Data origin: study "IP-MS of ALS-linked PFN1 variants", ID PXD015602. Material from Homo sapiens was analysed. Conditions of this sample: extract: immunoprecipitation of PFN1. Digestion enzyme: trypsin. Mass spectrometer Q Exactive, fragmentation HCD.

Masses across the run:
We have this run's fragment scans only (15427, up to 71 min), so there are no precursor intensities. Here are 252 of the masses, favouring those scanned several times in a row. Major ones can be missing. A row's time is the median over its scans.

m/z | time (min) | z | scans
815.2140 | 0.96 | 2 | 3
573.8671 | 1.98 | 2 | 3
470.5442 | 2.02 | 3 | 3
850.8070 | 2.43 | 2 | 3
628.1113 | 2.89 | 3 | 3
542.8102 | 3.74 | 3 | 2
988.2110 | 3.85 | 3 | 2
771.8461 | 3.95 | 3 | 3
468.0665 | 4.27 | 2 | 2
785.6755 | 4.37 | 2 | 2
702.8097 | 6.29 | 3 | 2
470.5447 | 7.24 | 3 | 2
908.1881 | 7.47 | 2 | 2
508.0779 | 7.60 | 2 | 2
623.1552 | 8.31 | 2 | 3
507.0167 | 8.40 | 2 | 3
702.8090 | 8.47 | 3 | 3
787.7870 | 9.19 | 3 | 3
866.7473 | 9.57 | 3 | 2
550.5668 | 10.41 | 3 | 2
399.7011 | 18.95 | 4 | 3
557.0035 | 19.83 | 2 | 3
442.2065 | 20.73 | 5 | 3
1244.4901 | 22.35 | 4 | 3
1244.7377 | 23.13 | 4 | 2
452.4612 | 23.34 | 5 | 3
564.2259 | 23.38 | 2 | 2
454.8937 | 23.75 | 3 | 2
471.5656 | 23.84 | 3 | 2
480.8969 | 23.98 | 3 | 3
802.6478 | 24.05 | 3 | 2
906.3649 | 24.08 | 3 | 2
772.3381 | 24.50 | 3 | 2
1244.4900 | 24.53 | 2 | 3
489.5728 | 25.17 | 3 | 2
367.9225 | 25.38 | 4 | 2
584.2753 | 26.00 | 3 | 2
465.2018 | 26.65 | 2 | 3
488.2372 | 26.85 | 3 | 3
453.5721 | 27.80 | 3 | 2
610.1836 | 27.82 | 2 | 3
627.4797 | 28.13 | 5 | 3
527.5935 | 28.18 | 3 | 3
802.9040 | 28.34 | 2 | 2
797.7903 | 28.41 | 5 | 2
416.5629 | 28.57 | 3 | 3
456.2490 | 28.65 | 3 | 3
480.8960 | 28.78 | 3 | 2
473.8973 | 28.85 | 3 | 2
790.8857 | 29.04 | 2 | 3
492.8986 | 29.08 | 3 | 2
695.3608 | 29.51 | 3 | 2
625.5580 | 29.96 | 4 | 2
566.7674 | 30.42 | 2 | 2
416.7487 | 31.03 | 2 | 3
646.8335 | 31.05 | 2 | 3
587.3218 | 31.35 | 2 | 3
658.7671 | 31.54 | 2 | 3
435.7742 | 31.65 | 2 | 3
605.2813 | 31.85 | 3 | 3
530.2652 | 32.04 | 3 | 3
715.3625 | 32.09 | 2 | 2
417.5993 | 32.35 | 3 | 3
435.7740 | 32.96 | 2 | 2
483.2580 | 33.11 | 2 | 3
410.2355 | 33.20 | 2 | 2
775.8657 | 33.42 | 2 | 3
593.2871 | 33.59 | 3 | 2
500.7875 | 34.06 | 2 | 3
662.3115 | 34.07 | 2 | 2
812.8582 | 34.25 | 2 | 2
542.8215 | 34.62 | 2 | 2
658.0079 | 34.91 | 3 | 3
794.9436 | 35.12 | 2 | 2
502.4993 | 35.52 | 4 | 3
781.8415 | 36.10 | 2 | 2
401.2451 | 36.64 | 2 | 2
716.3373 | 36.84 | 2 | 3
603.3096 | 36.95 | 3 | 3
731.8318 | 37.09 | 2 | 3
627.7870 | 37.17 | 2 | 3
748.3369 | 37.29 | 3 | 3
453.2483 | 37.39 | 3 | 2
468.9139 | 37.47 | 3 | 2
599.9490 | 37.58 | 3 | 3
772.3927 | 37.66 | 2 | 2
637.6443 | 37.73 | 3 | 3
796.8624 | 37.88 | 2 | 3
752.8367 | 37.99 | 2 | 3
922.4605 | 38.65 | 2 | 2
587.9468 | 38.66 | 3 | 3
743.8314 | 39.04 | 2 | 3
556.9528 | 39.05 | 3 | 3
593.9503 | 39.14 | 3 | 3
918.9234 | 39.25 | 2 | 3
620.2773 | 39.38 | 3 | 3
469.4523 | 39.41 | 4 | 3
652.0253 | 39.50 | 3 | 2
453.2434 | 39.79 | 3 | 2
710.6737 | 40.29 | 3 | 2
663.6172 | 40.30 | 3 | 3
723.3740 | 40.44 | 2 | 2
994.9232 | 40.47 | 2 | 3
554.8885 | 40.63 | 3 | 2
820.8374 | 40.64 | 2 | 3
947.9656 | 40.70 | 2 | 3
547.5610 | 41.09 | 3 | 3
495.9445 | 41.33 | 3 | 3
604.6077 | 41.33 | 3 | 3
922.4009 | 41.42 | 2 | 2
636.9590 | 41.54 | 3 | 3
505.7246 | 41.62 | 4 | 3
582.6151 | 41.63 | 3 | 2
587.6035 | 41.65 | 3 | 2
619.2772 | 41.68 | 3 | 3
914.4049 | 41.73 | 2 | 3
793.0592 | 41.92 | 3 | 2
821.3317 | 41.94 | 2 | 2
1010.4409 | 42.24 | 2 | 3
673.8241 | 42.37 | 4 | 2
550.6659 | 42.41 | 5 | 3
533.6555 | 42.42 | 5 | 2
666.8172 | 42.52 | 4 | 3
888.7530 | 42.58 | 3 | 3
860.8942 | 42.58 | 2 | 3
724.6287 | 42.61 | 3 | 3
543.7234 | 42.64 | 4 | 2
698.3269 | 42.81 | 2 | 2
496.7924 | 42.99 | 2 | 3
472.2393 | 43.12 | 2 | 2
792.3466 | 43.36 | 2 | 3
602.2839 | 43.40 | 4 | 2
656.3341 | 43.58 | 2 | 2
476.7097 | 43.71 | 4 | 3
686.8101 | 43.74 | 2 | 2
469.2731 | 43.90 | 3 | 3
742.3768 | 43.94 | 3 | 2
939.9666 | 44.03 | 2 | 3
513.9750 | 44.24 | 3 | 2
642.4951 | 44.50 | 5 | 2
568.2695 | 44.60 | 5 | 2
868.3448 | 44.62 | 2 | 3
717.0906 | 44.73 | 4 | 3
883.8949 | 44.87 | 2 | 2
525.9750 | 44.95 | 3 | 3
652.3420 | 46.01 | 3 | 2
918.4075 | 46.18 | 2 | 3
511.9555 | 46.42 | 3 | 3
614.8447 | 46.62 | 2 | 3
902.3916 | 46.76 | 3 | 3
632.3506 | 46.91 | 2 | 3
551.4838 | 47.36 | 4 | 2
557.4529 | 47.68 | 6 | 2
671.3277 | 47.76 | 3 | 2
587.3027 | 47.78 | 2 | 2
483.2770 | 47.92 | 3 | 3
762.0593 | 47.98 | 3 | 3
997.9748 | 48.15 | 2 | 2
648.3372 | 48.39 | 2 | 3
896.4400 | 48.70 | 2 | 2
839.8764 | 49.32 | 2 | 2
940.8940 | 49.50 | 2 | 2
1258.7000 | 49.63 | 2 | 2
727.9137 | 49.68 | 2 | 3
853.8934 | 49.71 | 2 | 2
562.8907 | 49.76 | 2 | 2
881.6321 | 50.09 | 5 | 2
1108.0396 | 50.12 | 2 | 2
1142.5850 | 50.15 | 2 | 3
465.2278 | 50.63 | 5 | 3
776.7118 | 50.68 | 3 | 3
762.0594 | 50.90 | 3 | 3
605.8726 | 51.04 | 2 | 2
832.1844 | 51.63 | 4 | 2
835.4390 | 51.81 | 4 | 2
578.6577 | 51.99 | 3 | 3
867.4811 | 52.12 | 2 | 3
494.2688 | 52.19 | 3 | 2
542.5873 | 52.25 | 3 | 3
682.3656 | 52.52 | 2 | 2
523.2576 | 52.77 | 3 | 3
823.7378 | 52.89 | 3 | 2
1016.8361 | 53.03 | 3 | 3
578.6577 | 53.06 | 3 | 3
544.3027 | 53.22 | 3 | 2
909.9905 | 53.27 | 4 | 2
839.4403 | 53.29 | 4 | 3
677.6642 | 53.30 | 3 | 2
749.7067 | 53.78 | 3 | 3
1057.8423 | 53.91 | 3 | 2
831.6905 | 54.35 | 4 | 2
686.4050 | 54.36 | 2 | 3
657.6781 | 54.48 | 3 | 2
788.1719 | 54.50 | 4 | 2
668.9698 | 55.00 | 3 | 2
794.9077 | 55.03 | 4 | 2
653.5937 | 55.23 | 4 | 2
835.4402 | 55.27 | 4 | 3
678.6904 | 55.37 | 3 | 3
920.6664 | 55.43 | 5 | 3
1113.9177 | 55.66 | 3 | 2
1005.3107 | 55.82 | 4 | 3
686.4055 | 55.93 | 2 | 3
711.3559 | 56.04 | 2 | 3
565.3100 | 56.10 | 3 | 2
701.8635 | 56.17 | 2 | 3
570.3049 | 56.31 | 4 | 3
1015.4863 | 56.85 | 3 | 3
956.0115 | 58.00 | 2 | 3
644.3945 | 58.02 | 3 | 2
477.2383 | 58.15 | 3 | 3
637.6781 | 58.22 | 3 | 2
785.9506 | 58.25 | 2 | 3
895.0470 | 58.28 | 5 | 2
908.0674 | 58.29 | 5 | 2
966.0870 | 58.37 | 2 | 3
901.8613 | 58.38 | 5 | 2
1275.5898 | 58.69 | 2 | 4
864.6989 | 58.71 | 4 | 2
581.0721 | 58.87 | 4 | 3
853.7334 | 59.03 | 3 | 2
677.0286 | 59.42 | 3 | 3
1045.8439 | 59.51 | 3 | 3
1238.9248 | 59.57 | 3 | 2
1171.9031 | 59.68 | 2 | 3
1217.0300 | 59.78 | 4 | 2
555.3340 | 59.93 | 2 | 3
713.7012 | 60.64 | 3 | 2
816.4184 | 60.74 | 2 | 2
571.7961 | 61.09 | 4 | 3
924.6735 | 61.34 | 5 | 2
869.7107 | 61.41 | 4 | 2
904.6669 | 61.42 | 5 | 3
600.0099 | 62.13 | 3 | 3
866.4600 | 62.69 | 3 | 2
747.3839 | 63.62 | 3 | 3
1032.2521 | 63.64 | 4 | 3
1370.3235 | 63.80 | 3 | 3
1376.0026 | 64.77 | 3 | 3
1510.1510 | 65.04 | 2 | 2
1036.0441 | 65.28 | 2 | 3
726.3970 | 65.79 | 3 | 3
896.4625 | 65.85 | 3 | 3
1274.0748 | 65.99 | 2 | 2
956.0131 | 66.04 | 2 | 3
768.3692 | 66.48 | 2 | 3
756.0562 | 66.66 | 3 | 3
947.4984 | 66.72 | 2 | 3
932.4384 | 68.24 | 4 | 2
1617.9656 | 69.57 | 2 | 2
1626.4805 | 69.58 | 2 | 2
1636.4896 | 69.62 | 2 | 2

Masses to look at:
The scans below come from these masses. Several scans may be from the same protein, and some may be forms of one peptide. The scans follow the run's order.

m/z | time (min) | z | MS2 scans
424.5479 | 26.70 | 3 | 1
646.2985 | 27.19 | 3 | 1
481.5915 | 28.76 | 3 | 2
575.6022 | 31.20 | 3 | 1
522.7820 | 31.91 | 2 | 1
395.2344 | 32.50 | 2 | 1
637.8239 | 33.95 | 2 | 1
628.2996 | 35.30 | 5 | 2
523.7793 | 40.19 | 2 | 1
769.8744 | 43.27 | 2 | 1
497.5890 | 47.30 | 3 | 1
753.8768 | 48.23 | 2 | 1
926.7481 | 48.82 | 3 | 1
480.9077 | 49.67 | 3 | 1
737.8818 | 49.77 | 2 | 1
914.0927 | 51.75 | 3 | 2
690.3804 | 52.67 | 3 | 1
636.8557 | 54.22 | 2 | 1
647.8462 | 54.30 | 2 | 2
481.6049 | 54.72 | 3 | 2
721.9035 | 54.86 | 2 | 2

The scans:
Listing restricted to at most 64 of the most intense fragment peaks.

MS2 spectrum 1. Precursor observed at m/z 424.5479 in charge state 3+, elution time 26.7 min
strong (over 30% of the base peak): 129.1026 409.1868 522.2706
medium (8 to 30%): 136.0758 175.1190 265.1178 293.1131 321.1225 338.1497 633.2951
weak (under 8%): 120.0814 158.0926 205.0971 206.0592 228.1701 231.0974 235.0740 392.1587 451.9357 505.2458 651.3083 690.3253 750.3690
What each peak is:
m/z 175.12: y1 +R
m/z 338.15: y2 +M(diox)
m/z 409.19: y3 +A
m/z 205.10: y3++
m/z 522.27: y4 +L
m/z 651.31: y5 +E
m/z 228.17: b2 +VK
m/z 750.37: b6
m/z 158.09: y1-NH3
m/z 321.12: y2-NH3
m/z 392.16: y3-NH3
m/z 505.25: y4-NH3
m/z 231.10: int ET
m/z 235.07: int AM(diox)
m/z 265.12: int YE-CO
m/z 293.11: int YE
m/z 136.08: imm Y
Ranking:
* VKYETELAM(diox)R | good, 85%
From: Keratin, type I cytoskeletal 18 (KRT18, P05783) (or a close relative)

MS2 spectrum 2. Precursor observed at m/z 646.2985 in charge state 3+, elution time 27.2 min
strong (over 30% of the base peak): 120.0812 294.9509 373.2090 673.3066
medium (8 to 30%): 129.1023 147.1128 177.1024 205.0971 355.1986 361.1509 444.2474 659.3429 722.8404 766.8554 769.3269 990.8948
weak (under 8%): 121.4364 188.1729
What each peak is:
m/z 147.11: y1 +K
m/z 373.21: y3 +PE
m/z 444.25: y4 +A
m/z 659.34: y6 +SQ
m/z 673.31: y13++
m/z 722.84: y14++ +V
m/z 205.10: b2 +FG
m/z 129.10: y1-H2O
m/z 355.20: y3-H2O
m/z 177.10: a2
m/z 120.08: imm F
Ranking:
* FGNSSVGFGSNSHSQAPEK | good, 90%
From: BTB/POZ domain-containing protein KCTD20 (KCTD20, Q7Z5Y7)

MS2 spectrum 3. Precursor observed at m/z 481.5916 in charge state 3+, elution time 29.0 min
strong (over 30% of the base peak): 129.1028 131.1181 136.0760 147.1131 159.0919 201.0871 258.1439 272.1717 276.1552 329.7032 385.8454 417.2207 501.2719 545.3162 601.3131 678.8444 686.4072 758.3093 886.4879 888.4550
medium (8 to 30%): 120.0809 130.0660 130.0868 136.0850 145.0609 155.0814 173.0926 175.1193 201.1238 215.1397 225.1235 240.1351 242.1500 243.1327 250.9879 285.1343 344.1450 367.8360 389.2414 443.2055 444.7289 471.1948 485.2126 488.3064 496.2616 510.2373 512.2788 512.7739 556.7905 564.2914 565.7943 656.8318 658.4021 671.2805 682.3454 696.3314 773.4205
What each peak is:
m/z 175.12: y1 +R
m/z 417.22: y3 +NQ
m/z 545.32: y4 +K
m/z 658.40: y5 +I
m/z 329.70: y5++
m/z 773.42: y6 +N(deam)
m/z 888.46: y7 +D
m/z 444.73: y7++
m/z 501.27: y8++ +I
m/z 565.79: y9++ +E
m/z 601.31: y10++ +A
m/z 242.15: b2 +LQ
m/z 556.79: y9-H2O++
m/z 656.83: y11-NH3++
m/z 225.12: b2-NH3
m/z 344.15: int IDN(deam)
Ranking:
* LQAEIDN(deam)IKNQR | firm, 99%
From: Keratin, type II cytoskeletal 7 (KRT7, P08729) (or a close relative)

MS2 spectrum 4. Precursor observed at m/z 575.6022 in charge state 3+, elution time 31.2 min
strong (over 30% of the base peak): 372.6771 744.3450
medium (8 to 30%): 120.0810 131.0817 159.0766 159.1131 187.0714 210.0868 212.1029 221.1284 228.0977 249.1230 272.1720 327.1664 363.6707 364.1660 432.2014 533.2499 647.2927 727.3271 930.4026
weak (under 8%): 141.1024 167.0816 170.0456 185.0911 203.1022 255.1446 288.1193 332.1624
What each peak is:
m/z 272.17: y2 +PR
m/z 432.20: y3 +C(cam)
m/z 533.25: y4 +T
m/z 647.29: y5 +N
m/z 744.35: y6 +P
m/z 372.68: y6++
m/z 930.40: y8 +GE
m/z 159.08: b2 +AS
m/z 255.14: y2-NH3
m/z 363.67: y6-H2O++
m/z 364.17: y6-NH3++
m/z 228.10: b3-H2O
m/z 327.17: b4-H2O
m/z 131.08: a2
m/z 185.09: int TT-H2O
m/z 187.07: int GE
m/z 203.10: int TT
m/z 212.10: int PN
m/z 221.13: int TF-CO
m/z 249.12: int TF
m/z 288.12: int TGE
m/z 120.08: imm F
Ranking:
* ASSVTTFTGEPNTC(cam)PR | good, 90%
From: Cysteine-rich protein 2 (CRIP2, P52943)

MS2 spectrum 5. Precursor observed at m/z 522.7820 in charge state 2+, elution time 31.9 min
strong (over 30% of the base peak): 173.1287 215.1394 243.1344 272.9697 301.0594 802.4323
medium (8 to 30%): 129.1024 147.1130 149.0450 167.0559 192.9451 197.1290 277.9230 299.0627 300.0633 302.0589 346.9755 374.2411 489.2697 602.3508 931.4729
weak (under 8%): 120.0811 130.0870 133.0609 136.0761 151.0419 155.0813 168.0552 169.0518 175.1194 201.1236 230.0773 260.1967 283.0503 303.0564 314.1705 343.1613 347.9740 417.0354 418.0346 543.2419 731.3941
What each peak is:
m/z 147.11: y1 +K
m/z 260.20: y2 +I
m/z 374.24: y3 +N
m/z 489.27: y4 +D
m/z 602.35: y5 +I
m/z 731.39: y6 +E
m/z 802.43: y7 +A
m/z 931.47: y8 +Q(deam)
m/z 243.13: b2 +LQ(deam)
m/z 314.17: b3 +A
m/z 129.10: y1-H2O
m/z 130.09: y1-NH3
m/z 215.14: a2
m/z 230.08: int DN
m/z 343.16: int IDN
Ranking:
* LQ(deam)AEIDNIK | firm, 99%
From: Keratin, type II cytoskeletal 7 (KRT7, P08729) (or a close relative)

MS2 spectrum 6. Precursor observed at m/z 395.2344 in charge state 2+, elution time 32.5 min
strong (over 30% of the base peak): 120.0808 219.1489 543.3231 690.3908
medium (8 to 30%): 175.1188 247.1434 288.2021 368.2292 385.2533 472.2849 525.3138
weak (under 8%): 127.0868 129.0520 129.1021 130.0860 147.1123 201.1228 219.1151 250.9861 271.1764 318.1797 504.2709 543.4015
What each peak is:
m/z 175.12: y1 +R
m/z 288.20: y2 +L
m/z 385.25: y3 +P
m/z 472.28: y4 +S
m/z 543.32: y5 +A
m/z 690.39: y6 +F
m/z 247.14: b2 +VF
m/z 318.18: b3 +A
m/z 271.18: y2-NH3
m/z 368.23: y3-NH3
m/z 525.31: y5-H2O
m/z 219.15: a2
m/z 120.08: imm F
Ranking:
* VFASPLR | firm, 99%
From: Zinc finger protein 580 (ZNF580, Q9UK33)

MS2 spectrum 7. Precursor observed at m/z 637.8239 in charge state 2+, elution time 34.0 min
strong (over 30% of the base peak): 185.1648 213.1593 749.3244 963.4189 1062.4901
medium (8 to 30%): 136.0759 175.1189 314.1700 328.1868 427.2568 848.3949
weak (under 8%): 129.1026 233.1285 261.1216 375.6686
What each peak is:
m/z 175.12: y1 +R
m/z 749.32: y6
m/z 848.39: y7 +V
m/z 963.42: y8 +D
m/z 1062.49: y9 +V
m/z 213.16: b2 +VL
m/z 427.26: b4 +VD
m/z 185.16: a2
m/z 314.17: int VDV
m/z 328.19: int LVD
Ranking:
* VLVDVPC(cam)TTDR | firm, 99%
From: 5-cytosine rRNA methyltransferase NSUN4 (NSUN4, Q96CB9)

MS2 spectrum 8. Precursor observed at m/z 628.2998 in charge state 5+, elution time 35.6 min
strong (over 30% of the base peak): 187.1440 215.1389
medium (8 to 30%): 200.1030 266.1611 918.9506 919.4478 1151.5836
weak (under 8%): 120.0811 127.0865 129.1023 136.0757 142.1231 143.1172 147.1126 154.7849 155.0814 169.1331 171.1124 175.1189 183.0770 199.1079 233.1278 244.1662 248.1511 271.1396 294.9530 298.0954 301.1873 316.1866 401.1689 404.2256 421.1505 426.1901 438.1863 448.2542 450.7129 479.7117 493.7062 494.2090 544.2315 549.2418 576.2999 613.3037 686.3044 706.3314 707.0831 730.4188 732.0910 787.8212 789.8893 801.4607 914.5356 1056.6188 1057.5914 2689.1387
What each peak is:
m/z 147.11: y1 +K
m/z 244.17: y2 +P
m/z 301.19: y3 +G
m/z 448.25: y4 +F
m/z 1151.58: y10
m/z 576.30: y10++
m/z 918.95: y15++
m/z 215.14: b2 +TL
m/z 316.19: b3 +T
m/z 129.10: y1-H2O
m/z 187.14: a2
m/z 127.09: int PG-CO
m/z 143.12: int GI-CO
m/z 155.08: int PG
m/z 171.11: int GI
m/z 199.11: int TP
m/z 266.16: int HK
m/z 298.10: int C(cam)H
m/z 421.15: int PYC(cam)
m/z 426.19: int C(cam)HK
m/z 494.21: int C(cam)YGI
m/z 549.24: int PGGHAE
m/z 686.30: int PYC(cam)HK
m/z 120.08: imm F
m/z 136.08: imm Y
m/z 919.45: y15++ isotope
Ranking:
* TLTPGGHAEHDGQPYC(cam)HKPC(cam)YGILFGPK | good, 90%
From: Cysteine-rich protein 2 (CRIP2, P52943)

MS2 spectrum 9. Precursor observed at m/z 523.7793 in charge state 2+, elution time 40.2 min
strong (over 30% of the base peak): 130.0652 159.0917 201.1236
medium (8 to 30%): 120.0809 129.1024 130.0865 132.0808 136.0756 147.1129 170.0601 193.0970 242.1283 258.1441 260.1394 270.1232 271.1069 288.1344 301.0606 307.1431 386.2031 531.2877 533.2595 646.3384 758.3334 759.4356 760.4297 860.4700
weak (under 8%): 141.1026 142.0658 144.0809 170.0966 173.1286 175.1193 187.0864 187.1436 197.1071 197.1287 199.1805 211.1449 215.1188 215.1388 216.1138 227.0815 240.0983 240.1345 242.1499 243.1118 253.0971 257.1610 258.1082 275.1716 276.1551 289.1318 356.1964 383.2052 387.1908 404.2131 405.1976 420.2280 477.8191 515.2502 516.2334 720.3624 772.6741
What each peak is:
m/z 147.11: y1 +K
m/z 275.17: y2 +Q
m/z 404.21: y3 +E
m/z 533.26: y4 +Q(deam)
m/z 646.34: y5 +L
m/z 759.44: y6 +L
m/z 860.47: y7 +T
m/z 288.13: b2 +WT
m/z 129.10: y1-H2O
m/z 130.09: y1-NH3
m/z 257.16: y2-H2O
m/z 258.14: y2-NH3
m/z 386.20: y3-H2O
m/z 387.19: y3-NH3
m/z 515.25: y4-H2O
m/z 516.23: y4-NH3
m/z 270.12: b2-H2O
m/z 383.21: b3-H2O
m/z 260.14: a2
m/z 187.14: int TL-CO
m/z 197.13: int TL-H2O
m/z 215.14: int TL
m/z 240.10: int EQ-H2O
m/z 258.11: int EQ
m/z 159.09: imm W
Ranking:
* WTLLQ(deam)EQK | good, 90%
* WTLLQEQ(deam)K | speculative, 5%
Localization is not certain.
From: Keratin, type II cytoskeletal 7 (KRT7, P08729) (or a close relative)

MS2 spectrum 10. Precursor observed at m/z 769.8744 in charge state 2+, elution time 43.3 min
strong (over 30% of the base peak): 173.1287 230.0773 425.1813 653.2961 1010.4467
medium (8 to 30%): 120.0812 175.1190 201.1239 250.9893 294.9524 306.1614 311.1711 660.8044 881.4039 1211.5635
What each peak is:
m/z 175.12: y1 +R
m/z 425.18: y3 +SM(diox)
m/z 653.30: y5 +LD
m/z 881.40: y7 +ID
m/z 1010.45: y8 +E
m/z 201.12: b2 +TV
m/z 660.80: y11-H2O++
m/z 311.17: b3-H2O
m/z 173.13: a2
Ranking:
* TVQSLEIDLDSM(diox)R | fair, 80%
From: Keratin, type I cytoskeletal 18 (KRT18, P05783) (or a close relative), if the peptide is right

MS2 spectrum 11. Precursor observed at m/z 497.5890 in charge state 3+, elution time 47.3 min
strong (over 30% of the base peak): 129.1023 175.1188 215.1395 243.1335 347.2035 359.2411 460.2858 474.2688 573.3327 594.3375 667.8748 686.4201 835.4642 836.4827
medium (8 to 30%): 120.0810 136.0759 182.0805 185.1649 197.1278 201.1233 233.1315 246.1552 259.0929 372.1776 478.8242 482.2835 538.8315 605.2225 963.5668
What each peak is:
m/z 175.12: y1 +R
m/z 359.24: y3 +AI
m/z 474.27: y4 +D
m/z 573.33: y5 +V
m/z 686.42: y6 +L
m/z 605.22: b5
m/z 197.13: b2-CH4SO
m/z 233.13: a2
Ranking:
* M(ox)LDNDSILVDAIR | firm, 99%
From: CCR4-NOT transcription complex subunit 3 (CNOT3, O75175)

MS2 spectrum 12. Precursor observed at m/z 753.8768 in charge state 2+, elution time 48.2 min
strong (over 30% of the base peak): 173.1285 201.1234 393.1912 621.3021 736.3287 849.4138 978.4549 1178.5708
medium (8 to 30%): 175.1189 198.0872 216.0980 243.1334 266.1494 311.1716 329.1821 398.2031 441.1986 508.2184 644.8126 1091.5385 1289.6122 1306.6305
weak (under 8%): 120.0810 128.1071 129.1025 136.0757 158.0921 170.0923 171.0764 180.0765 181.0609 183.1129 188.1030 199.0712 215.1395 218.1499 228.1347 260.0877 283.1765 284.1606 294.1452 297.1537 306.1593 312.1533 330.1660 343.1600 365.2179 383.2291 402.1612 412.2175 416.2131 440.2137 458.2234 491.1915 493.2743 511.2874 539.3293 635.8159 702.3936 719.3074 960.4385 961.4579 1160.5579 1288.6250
What each peak is:
m/z 175.12: y1 +R
m/z 306.16: y2 +M
m/z 393.19: y3 +S
m/z 508.22: y4 +D
m/z 621.30: y5 +L
m/z 736.33: y6 +D
m/z 849.41: y7 +I
m/z 978.45: y8 +E
m/z 1091.54: y9 +L
m/z 1178.57: y10 +S
m/z 1306.63: y11 +Q
m/z 201.12: b2 +TV
m/z 329.18: b3 +Q
m/z 416.21: b4 +S
m/z 158.09: y1-NH3
m/z 491.19: y4-NH3
m/z 719.31: y6-NH3
m/z 960.44: y8-H2O
m/z 1160.56: y10-H2O
m/z 1288.63: y11-H2O
m/z 1289.61: y11-NH3
m/z 644.81: y11-H2O++
m/z 183.11: b2-H2O
m/z 311.17: b3-H2O
m/z 312.15: b3-NH3
m/z 398.20: b4-H2O
m/z 511.29: b5-H2O
m/z 173.13: a2
m/z 188.10: int QS-CO
m/z 198.09: int QS-H2O
m/z 215.14: int LE-CO
m/z 216.10: int QS
m/z 228.13: int VQ
m/z 243.13: int LE
m/z 330.17: int SLE
m/z 458.22: int QSLE
Ranking:
* TVQSLEIDLDSMR | firm, 99%
From: Keratin, type I cytoskeletal 18 (KRT18, P05783) (or a close relative)

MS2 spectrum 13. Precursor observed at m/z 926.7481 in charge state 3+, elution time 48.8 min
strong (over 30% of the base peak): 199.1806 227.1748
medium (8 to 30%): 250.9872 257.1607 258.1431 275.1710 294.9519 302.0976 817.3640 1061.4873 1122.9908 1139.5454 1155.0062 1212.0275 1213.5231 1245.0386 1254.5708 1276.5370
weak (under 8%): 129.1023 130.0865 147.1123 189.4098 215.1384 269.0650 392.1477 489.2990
What each peak is:
m/z 147.11: y1 +K
m/z 275.17: y2 +Q
m/z 489.30: y4 +TI
m/z 1139.55: y10
m/z 1276.54: y11 +D(na)
m/z 1061.49: y19++
m/z 1212.03: y22++ +DGE
m/z 227.17: b2 +LL
m/z 129.10: y1-H2O
m/z 130.09: y1-NH3
m/z 257.16: y2-H2O
m/z 258.14: y2-NH3
m/z 199.18: a2
m/z 215.14: int TI
m/z 302.10: int EDG
m/z 392.15: int EDF
Ranking:
* LLEDGEDFNLGDALDSSNSM(ox)QTIQK plus a sodium ion in place of a proton (+21.982 Da), site not determined | tentative, 40%
From: Keratin, type I cytoskeletal 18 (KRT18, P05783) (or a close relative), if the peptide is right

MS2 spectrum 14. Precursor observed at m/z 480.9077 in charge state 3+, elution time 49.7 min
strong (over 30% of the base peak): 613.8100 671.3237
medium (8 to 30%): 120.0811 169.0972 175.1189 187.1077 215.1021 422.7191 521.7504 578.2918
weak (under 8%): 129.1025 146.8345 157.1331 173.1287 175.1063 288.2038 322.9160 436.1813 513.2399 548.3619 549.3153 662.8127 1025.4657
What each peak is:
m/z 175.12: y1 +R
m/z 288.20: y2 +L
m/z 549.32: y4 +NF
m/z 521.75: y8++
m/z 578.29: y9++ +L
m/z 613.81: y10++ +A
m/z 671.32: y11++ +D
m/z 215.10: b2 +VD
m/z 1025.47: y8-NH3
m/z 513.24: y8-NH3++
m/z 662.81: y11-NH3++
m/z 187.11: a2
m/z 436.18: int ALND(na)
m/z 120.08: imm F
Ranking:
* VDALNDEINFLR plus a sodium ion in place of a proton (+21.982 Da), site not determined | good, 90%
From: Keratin, type II cytoskeletal 7 (KRT7, P08729) (or a close relative)

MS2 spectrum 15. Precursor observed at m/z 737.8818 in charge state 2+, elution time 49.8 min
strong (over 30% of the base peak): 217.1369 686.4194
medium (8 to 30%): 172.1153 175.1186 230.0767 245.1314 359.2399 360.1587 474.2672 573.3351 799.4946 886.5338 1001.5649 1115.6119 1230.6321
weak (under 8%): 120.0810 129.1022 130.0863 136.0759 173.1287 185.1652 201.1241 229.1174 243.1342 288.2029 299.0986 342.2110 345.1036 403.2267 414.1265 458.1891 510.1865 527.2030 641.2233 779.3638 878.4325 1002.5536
Compared with scan 11, the neutral mass is about 16.00 Da lighter. Recurring here: that scan's y1, y3, y4, y5 and y6.
What each peak is:
m/z 175.12: y1 +R
m/z 288.20: y2 +I
m/z 359.24: y3 +A
m/z 474.27: y4 +D
m/z 573.34: y5 +V
m/z 686.42: y6 +L
m/z 886.53: y8 +SI
m/z 1001.56: y9 +D
m/z 1115.61: y10 +N
m/z 1230.63: y11 +D
m/z 245.13: b2 +ML
m/z 360.16: b3 +D
m/z 342.21: y3-NH3
m/z 217.14: a2
m/z 173.13: int SI-CO
m/z 201.12: int SI
m/z 229.12: int LD
m/z 230.08: int DN
m/z 345.10: int DND
m/z 458.19: int LDND
Ranking:
* MLDNDSILVDAIR | firm, 99%
From: CCR4-NOT transcription complex subunit 3 (CNOT3, O75175)

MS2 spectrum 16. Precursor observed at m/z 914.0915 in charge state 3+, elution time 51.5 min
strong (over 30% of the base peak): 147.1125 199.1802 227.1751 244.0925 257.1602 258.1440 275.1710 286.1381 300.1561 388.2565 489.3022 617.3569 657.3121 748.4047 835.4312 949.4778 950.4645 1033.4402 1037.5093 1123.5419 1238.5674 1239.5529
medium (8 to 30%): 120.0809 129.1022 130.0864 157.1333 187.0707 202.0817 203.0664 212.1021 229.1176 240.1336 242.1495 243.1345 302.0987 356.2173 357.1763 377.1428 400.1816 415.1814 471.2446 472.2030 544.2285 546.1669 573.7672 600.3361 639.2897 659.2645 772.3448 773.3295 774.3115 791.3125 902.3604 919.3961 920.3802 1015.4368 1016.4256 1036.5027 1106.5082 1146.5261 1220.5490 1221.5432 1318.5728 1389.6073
What each peak is:
m/z 147.11: y1 +K
m/z 275.17: y2 +Q
m/z 388.26: y3 +I
m/z 489.30: y4 +T
m/z 617.36: y5 +Q
m/z 748.40: y6 +M
m/z 835.43: y7 +S
m/z 949.48: y8 +N
m/z 1036.50: y9 +S
m/z 1123.54: y10 +S
m/z 1238.57: y11 +D
m/z 227.18: b2 +LL
m/z 356.22: b3 +E
m/z 471.24: b4 +D
m/z 657.31: b6 +GE
m/z 772.34: b7 +D
m/z 919.40: b8 +F
m/z 1033.44: b9 +N
m/z 1146.53: b10 +L
m/z 1318.57: b12 +GD
m/z 1389.61: b13 +A
m/z 129.10: y1-H2O
m/z 130.09: y1-NH3
m/z 257.16: y2-H2O
m/z 258.14: y2-NH3
m/z 600.34: y5-NH3
m/z 1106.51: y10-NH3
m/z 1220.55: y11-H2O
m/z 1221.54: y11-NH3
m/z 639.29: b6-H2O
m/z 1015.44: b9-H2O
m/z 1016.43: b9-NH3
m/z 199.18: a2
m/z 187.07: int GE
m/z 202.08: int SN
m/z 203.07: int DS
m/z 229.12: int LD
m/z 242.15: int IQ
m/z 243.13: int LE
m/z 244.09: int GDA
m/z 286.14: int LGD
m/z 300.16: int DAL
m/z 302.10: int EDG
m/z 357.18: int LGDA
m/z 377.14: int DFN
m/z 400.18: int NLGD
m/z 415.18: int LEDG
m/z 120.08: imm F
Ranking:
* LLEDGEDFNLGDALDSSNSMQTIQK | firm, 99%
From: Keratin, type I cytoskeletal 18 (KRT18, P05783) (or a close relative)

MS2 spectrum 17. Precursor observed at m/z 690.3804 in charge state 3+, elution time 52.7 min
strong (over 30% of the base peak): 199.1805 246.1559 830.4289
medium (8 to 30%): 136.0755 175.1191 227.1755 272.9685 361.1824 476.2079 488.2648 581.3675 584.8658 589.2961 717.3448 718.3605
What each peak is:
m/z 175.12: y1 +R
m/z 246.16: y2 +A
m/z 361.18: y3 +N(deam)
m/z 476.21: y4 +D
m/z 589.30: y5 +I
m/z 717.34: y6 +Q
m/z 830.43: y7 +L
m/z 227.18: b2 +IL
m/z 581.37: b6-H2O
m/z 199.18: a2
Ranking:
* ILTATVDNANILLQIDN(deam)AR | good, 90%
From: Keratin, type I cytoskeletal 17 (KRT17, Q04695) (or a close relative), a common contaminant

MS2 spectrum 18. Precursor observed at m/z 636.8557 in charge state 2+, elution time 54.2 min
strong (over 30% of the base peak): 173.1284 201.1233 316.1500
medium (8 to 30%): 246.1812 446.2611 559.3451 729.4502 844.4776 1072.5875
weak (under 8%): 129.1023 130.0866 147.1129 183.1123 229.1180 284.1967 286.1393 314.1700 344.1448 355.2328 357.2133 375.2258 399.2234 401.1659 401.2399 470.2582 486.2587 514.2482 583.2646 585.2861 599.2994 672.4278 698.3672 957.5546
What each peak is:
m/z 147.11: y1 +K
m/z 246.18: y2 +V
m/z 375.23: y3 +E
m/z 446.26: y4 +A
m/z 559.35: y5 +I
m/z 672.43: y6 +I
m/z 729.45: y7 +G
m/z 844.48: y8 +D
m/z 957.55: y9 +L
m/z 1072.59: y10 +D
m/z 201.12: b2 +SL
m/z 316.15: b3 +D
m/z 129.10: y1-H2O
m/z 130.09: y1-NH3
m/z 357.21: y3-H2O
m/z 183.11: b2-H2O
m/z 173.13: a2
m/z 229.12: int LD
m/z 284.20: int GII
m/z 286.14: int LDG
m/z 314.17: int IAE
m/z 344.14: int DLD
m/z 355.23: int GIIA
m/z 399.22: int LDGI
m/z 401.17: int DLDG
Ranking:
* SLDLDGIIAEVK | firm, 99%
From: Keratin, type II cytoskeletal 7 (KRT7, P08729) (or a close relative)

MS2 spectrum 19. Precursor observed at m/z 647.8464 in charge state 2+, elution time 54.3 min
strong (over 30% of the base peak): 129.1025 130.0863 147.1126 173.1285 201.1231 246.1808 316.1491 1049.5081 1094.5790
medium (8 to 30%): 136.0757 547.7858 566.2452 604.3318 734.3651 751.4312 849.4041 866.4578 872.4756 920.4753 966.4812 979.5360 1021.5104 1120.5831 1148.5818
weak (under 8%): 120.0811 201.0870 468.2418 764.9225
Compared with scan 18, this peptide measures about 21.98 Da heavier. The peaks in common include scan 18's b2, b3, y1 and y2. Moved by the same mass: scan 18's y4 to 468.24, y7 to 751.43, y8 to 866.46, y9 to 979.54, y10 to 1094.58.
What each peak is:
m/z 147.11: y1 +K
m/z 246.18: y2 +V
m/z 468.24: y4 +AE(na)
m/z 751.43: y7 +GII
m/z 866.46: y8 +D
m/z 979.54: y9 +L
m/z 1094.58: y10 +D
m/z 547.79: y10++
m/z 604.33: y11++ +L
m/z 201.12: b2 +SL
m/z 316.15: b3 +D
m/z 1049.51: b10
m/z 1148.58: b11 +V
m/z 129.10: y1-H2O
m/z 130.09: y1-NH3
m/z 173.13: a2
m/z 1021.51: a10
m/z 1120.58: a11
Ranking:
* SLDLDGIIAEVK plus a sodium ion in place of a proton (+21.982 Da), site not determined | good, 90%
From: Keratin, type II cytoskeletal 7 (KRT7, P08729) (or a close relative)

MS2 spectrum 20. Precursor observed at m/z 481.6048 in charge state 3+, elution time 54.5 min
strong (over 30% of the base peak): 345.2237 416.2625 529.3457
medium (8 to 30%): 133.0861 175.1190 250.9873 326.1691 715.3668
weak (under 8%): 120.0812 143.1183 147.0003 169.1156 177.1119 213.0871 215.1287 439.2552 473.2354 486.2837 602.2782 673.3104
What each peak is:
m/z 175.12: y1 +R
m/z 345.22: y3 +GL
m/z 416.26: y4 +A
m/z 529.35: y5 +I
m/z 326.17: b3 +LPD
m/z 439.26: b4 +I
m/z 715.37: b6 +FE
m/z 213.09: int PD
m/z 602.28: int PDIFE
m/z 120.08: imm F
Ranking:
* LPDIFEAQIAGLR | firm, 99%
From: Keratin, type II cytoskeletal 7 (KRT7, P08729) (or a close relative)

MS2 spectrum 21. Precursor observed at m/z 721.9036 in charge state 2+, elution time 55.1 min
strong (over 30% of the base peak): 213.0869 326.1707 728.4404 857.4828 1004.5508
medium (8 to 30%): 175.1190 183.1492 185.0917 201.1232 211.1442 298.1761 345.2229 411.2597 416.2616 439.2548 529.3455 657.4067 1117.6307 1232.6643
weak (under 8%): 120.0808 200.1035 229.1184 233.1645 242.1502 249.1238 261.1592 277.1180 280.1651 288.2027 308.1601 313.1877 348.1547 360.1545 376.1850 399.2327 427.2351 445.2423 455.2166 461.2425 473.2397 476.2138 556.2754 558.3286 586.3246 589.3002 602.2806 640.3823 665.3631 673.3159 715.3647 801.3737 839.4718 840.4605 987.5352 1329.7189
The same neutral mass as scan 20, at another charge. The peaks in common include that scan's b3, b4, b6, y1, y3, y4 and y5.
What each peak is:
m/z 175.12: y1 +R
m/z 288.20: y2 +L
m/z 345.22: y3 +G
m/z 416.26: y4 +A
m/z 529.35: y5 +I
m/z 657.41: y6 +Q
m/z 728.44: y7 +A
m/z 857.48: y8 +E
m/z 1004.55: y9 +F
m/z 1117.63: y10 +I
m/z 1232.66: y11 +D
m/z 1329.72: y12 +P
m/z 665.36: y12++
m/z 211.14: b2 +LP
m/z 326.17: b3 +D
m/z 439.25: b4 +I
m/z 586.32: b5 +F
m/z 715.36: b6 +E
m/z 399.23: y4-NH3
m/z 640.38: y6-NH3
m/z 839.47: y8-H2O
m/z 840.46: y8-NH3
m/z 308.16: b3-H2O
m/z 183.15: a2
m/z 298.18: a3
m/z 411.26: a4
m/z 558.33: a5
m/z 185.09: int PD-CO
m/z 200.10: int AQ
m/z 201.12: int DI-CO
m/z 213.09: int PD
m/z 229.12: int DI
m/z 233.16: int IF-CO
m/z 242.15: int QI
m/z 249.12: int FE-CO
m/z 261.16: int IF
m/z 277.12: int FE
m/z 313.19: int AQI
m/z 348.15: int FEA
m/z 376.19: int DIF
m/z 461.24: int IFEA
m/z 473.24: int PDIF
m/z 476.21: int FEAQ
m/z 602.28: int PDIFE
m/z 673.32: int PDIFEA
m/z 120.08: imm F
Ranking:
* LPDIFEAQIAGLR | firm, 99%
From: Keratin, type II cytoskeletal 7 (KRT7, P08729) (or a close relative)

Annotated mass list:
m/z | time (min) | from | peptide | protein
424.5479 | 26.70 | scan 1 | VKYETELAM(diox)R | KRT18 (or a close relative)
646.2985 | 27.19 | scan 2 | FGNSSVGFGSNSHSQAPEK | KCTD20
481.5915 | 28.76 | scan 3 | LQAEIDN(deam)IKNQR | KRT7 (or a close relative)
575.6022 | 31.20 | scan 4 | ASSVTTFTGEPNTC(cam)PR | CRIP2
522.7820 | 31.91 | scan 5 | LQ(deam)AEIDNIK | KRT7 (or a close relative)
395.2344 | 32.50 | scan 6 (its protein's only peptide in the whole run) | VFASPLR | ZNF580 (rests on one peptide)
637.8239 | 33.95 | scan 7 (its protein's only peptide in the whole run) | VLVDVPC(cam)TTDR | NSUN4 (rests on one peptide)
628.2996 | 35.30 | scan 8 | TLTPGGHAEHDGQPYC(cam)HKPC(cam)YGILFGPK | CRIP2
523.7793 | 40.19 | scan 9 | WTLLQ(deam)EQK (site uncertain) | KRT7 (or a close relative)
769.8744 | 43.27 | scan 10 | TVQSLEIDLDSM(diox)R (uncertain) | KRT18 (or a close relative), if the peptide is right
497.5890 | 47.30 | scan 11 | M(ox)LDNDSILVDAIR | CNOT3
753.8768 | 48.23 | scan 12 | TVQSLEIDLDSMR | KRT18 (or a close relative)
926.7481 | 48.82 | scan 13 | LLEDGEDFNLGDALDSSNSM(ox)QTIQK, carrying a sodium ion in place of a proton (+21.982 Da) at an undetermined site (only a guess) | KRT18 (or a close relative), if the peptide is right
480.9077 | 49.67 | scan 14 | VDALNDEINFLR plus a sodium ion in place of a proton (+21.982 Da), site not determined | KRT7 (or a close relative)
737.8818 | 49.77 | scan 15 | MLDNDSILVDAIR | CNOT3
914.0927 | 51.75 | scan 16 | LLEDGEDFNLGDALDSSNSMQTIQK | KRT18 (or a close relative)
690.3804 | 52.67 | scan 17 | ILTATVDNANILLQIDN(deam)AR | KRT17 (or a close relative), a contaminant
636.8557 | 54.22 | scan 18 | SLDLDGIIAEVK | KRT7 (or a close relative)
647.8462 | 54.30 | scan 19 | SLDLDGIIAEVK + a sodium ion in place of a proton (+21.982 Da) (site open) | KRT7 (or a close relative)
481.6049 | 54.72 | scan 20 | LPDIFEAQIAGLR | KRT7 (or a close relative)
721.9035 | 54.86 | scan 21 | LPDIFEAQIAGLR | KRT7 (or a close relative)

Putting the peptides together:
- Scans 1, 12 and 16: 3 peptides of Keratin, type I cytoskeletal 18 (KRT18, P05783). These scans cover residues 166-175, 302-314 and 383-407 of its 430 residues. Scans 10 and 13 may belong here too.
- Scans 3, 5, 9, 14, 18, 19, 20 and 21: 6 peptides of Keratin, type II cytoskeletal 7 (KRT7, P08729). These scans cover residues 123-130, 137-149, 215-226, 254-265 and 318-329 of its 469 residues.
- Scans 4 and 8: 2 peptides of Cysteine-rich protein 2 (CRIP2, P52943). These scans cover residues 113-128 and 159-186 of its 208 residues.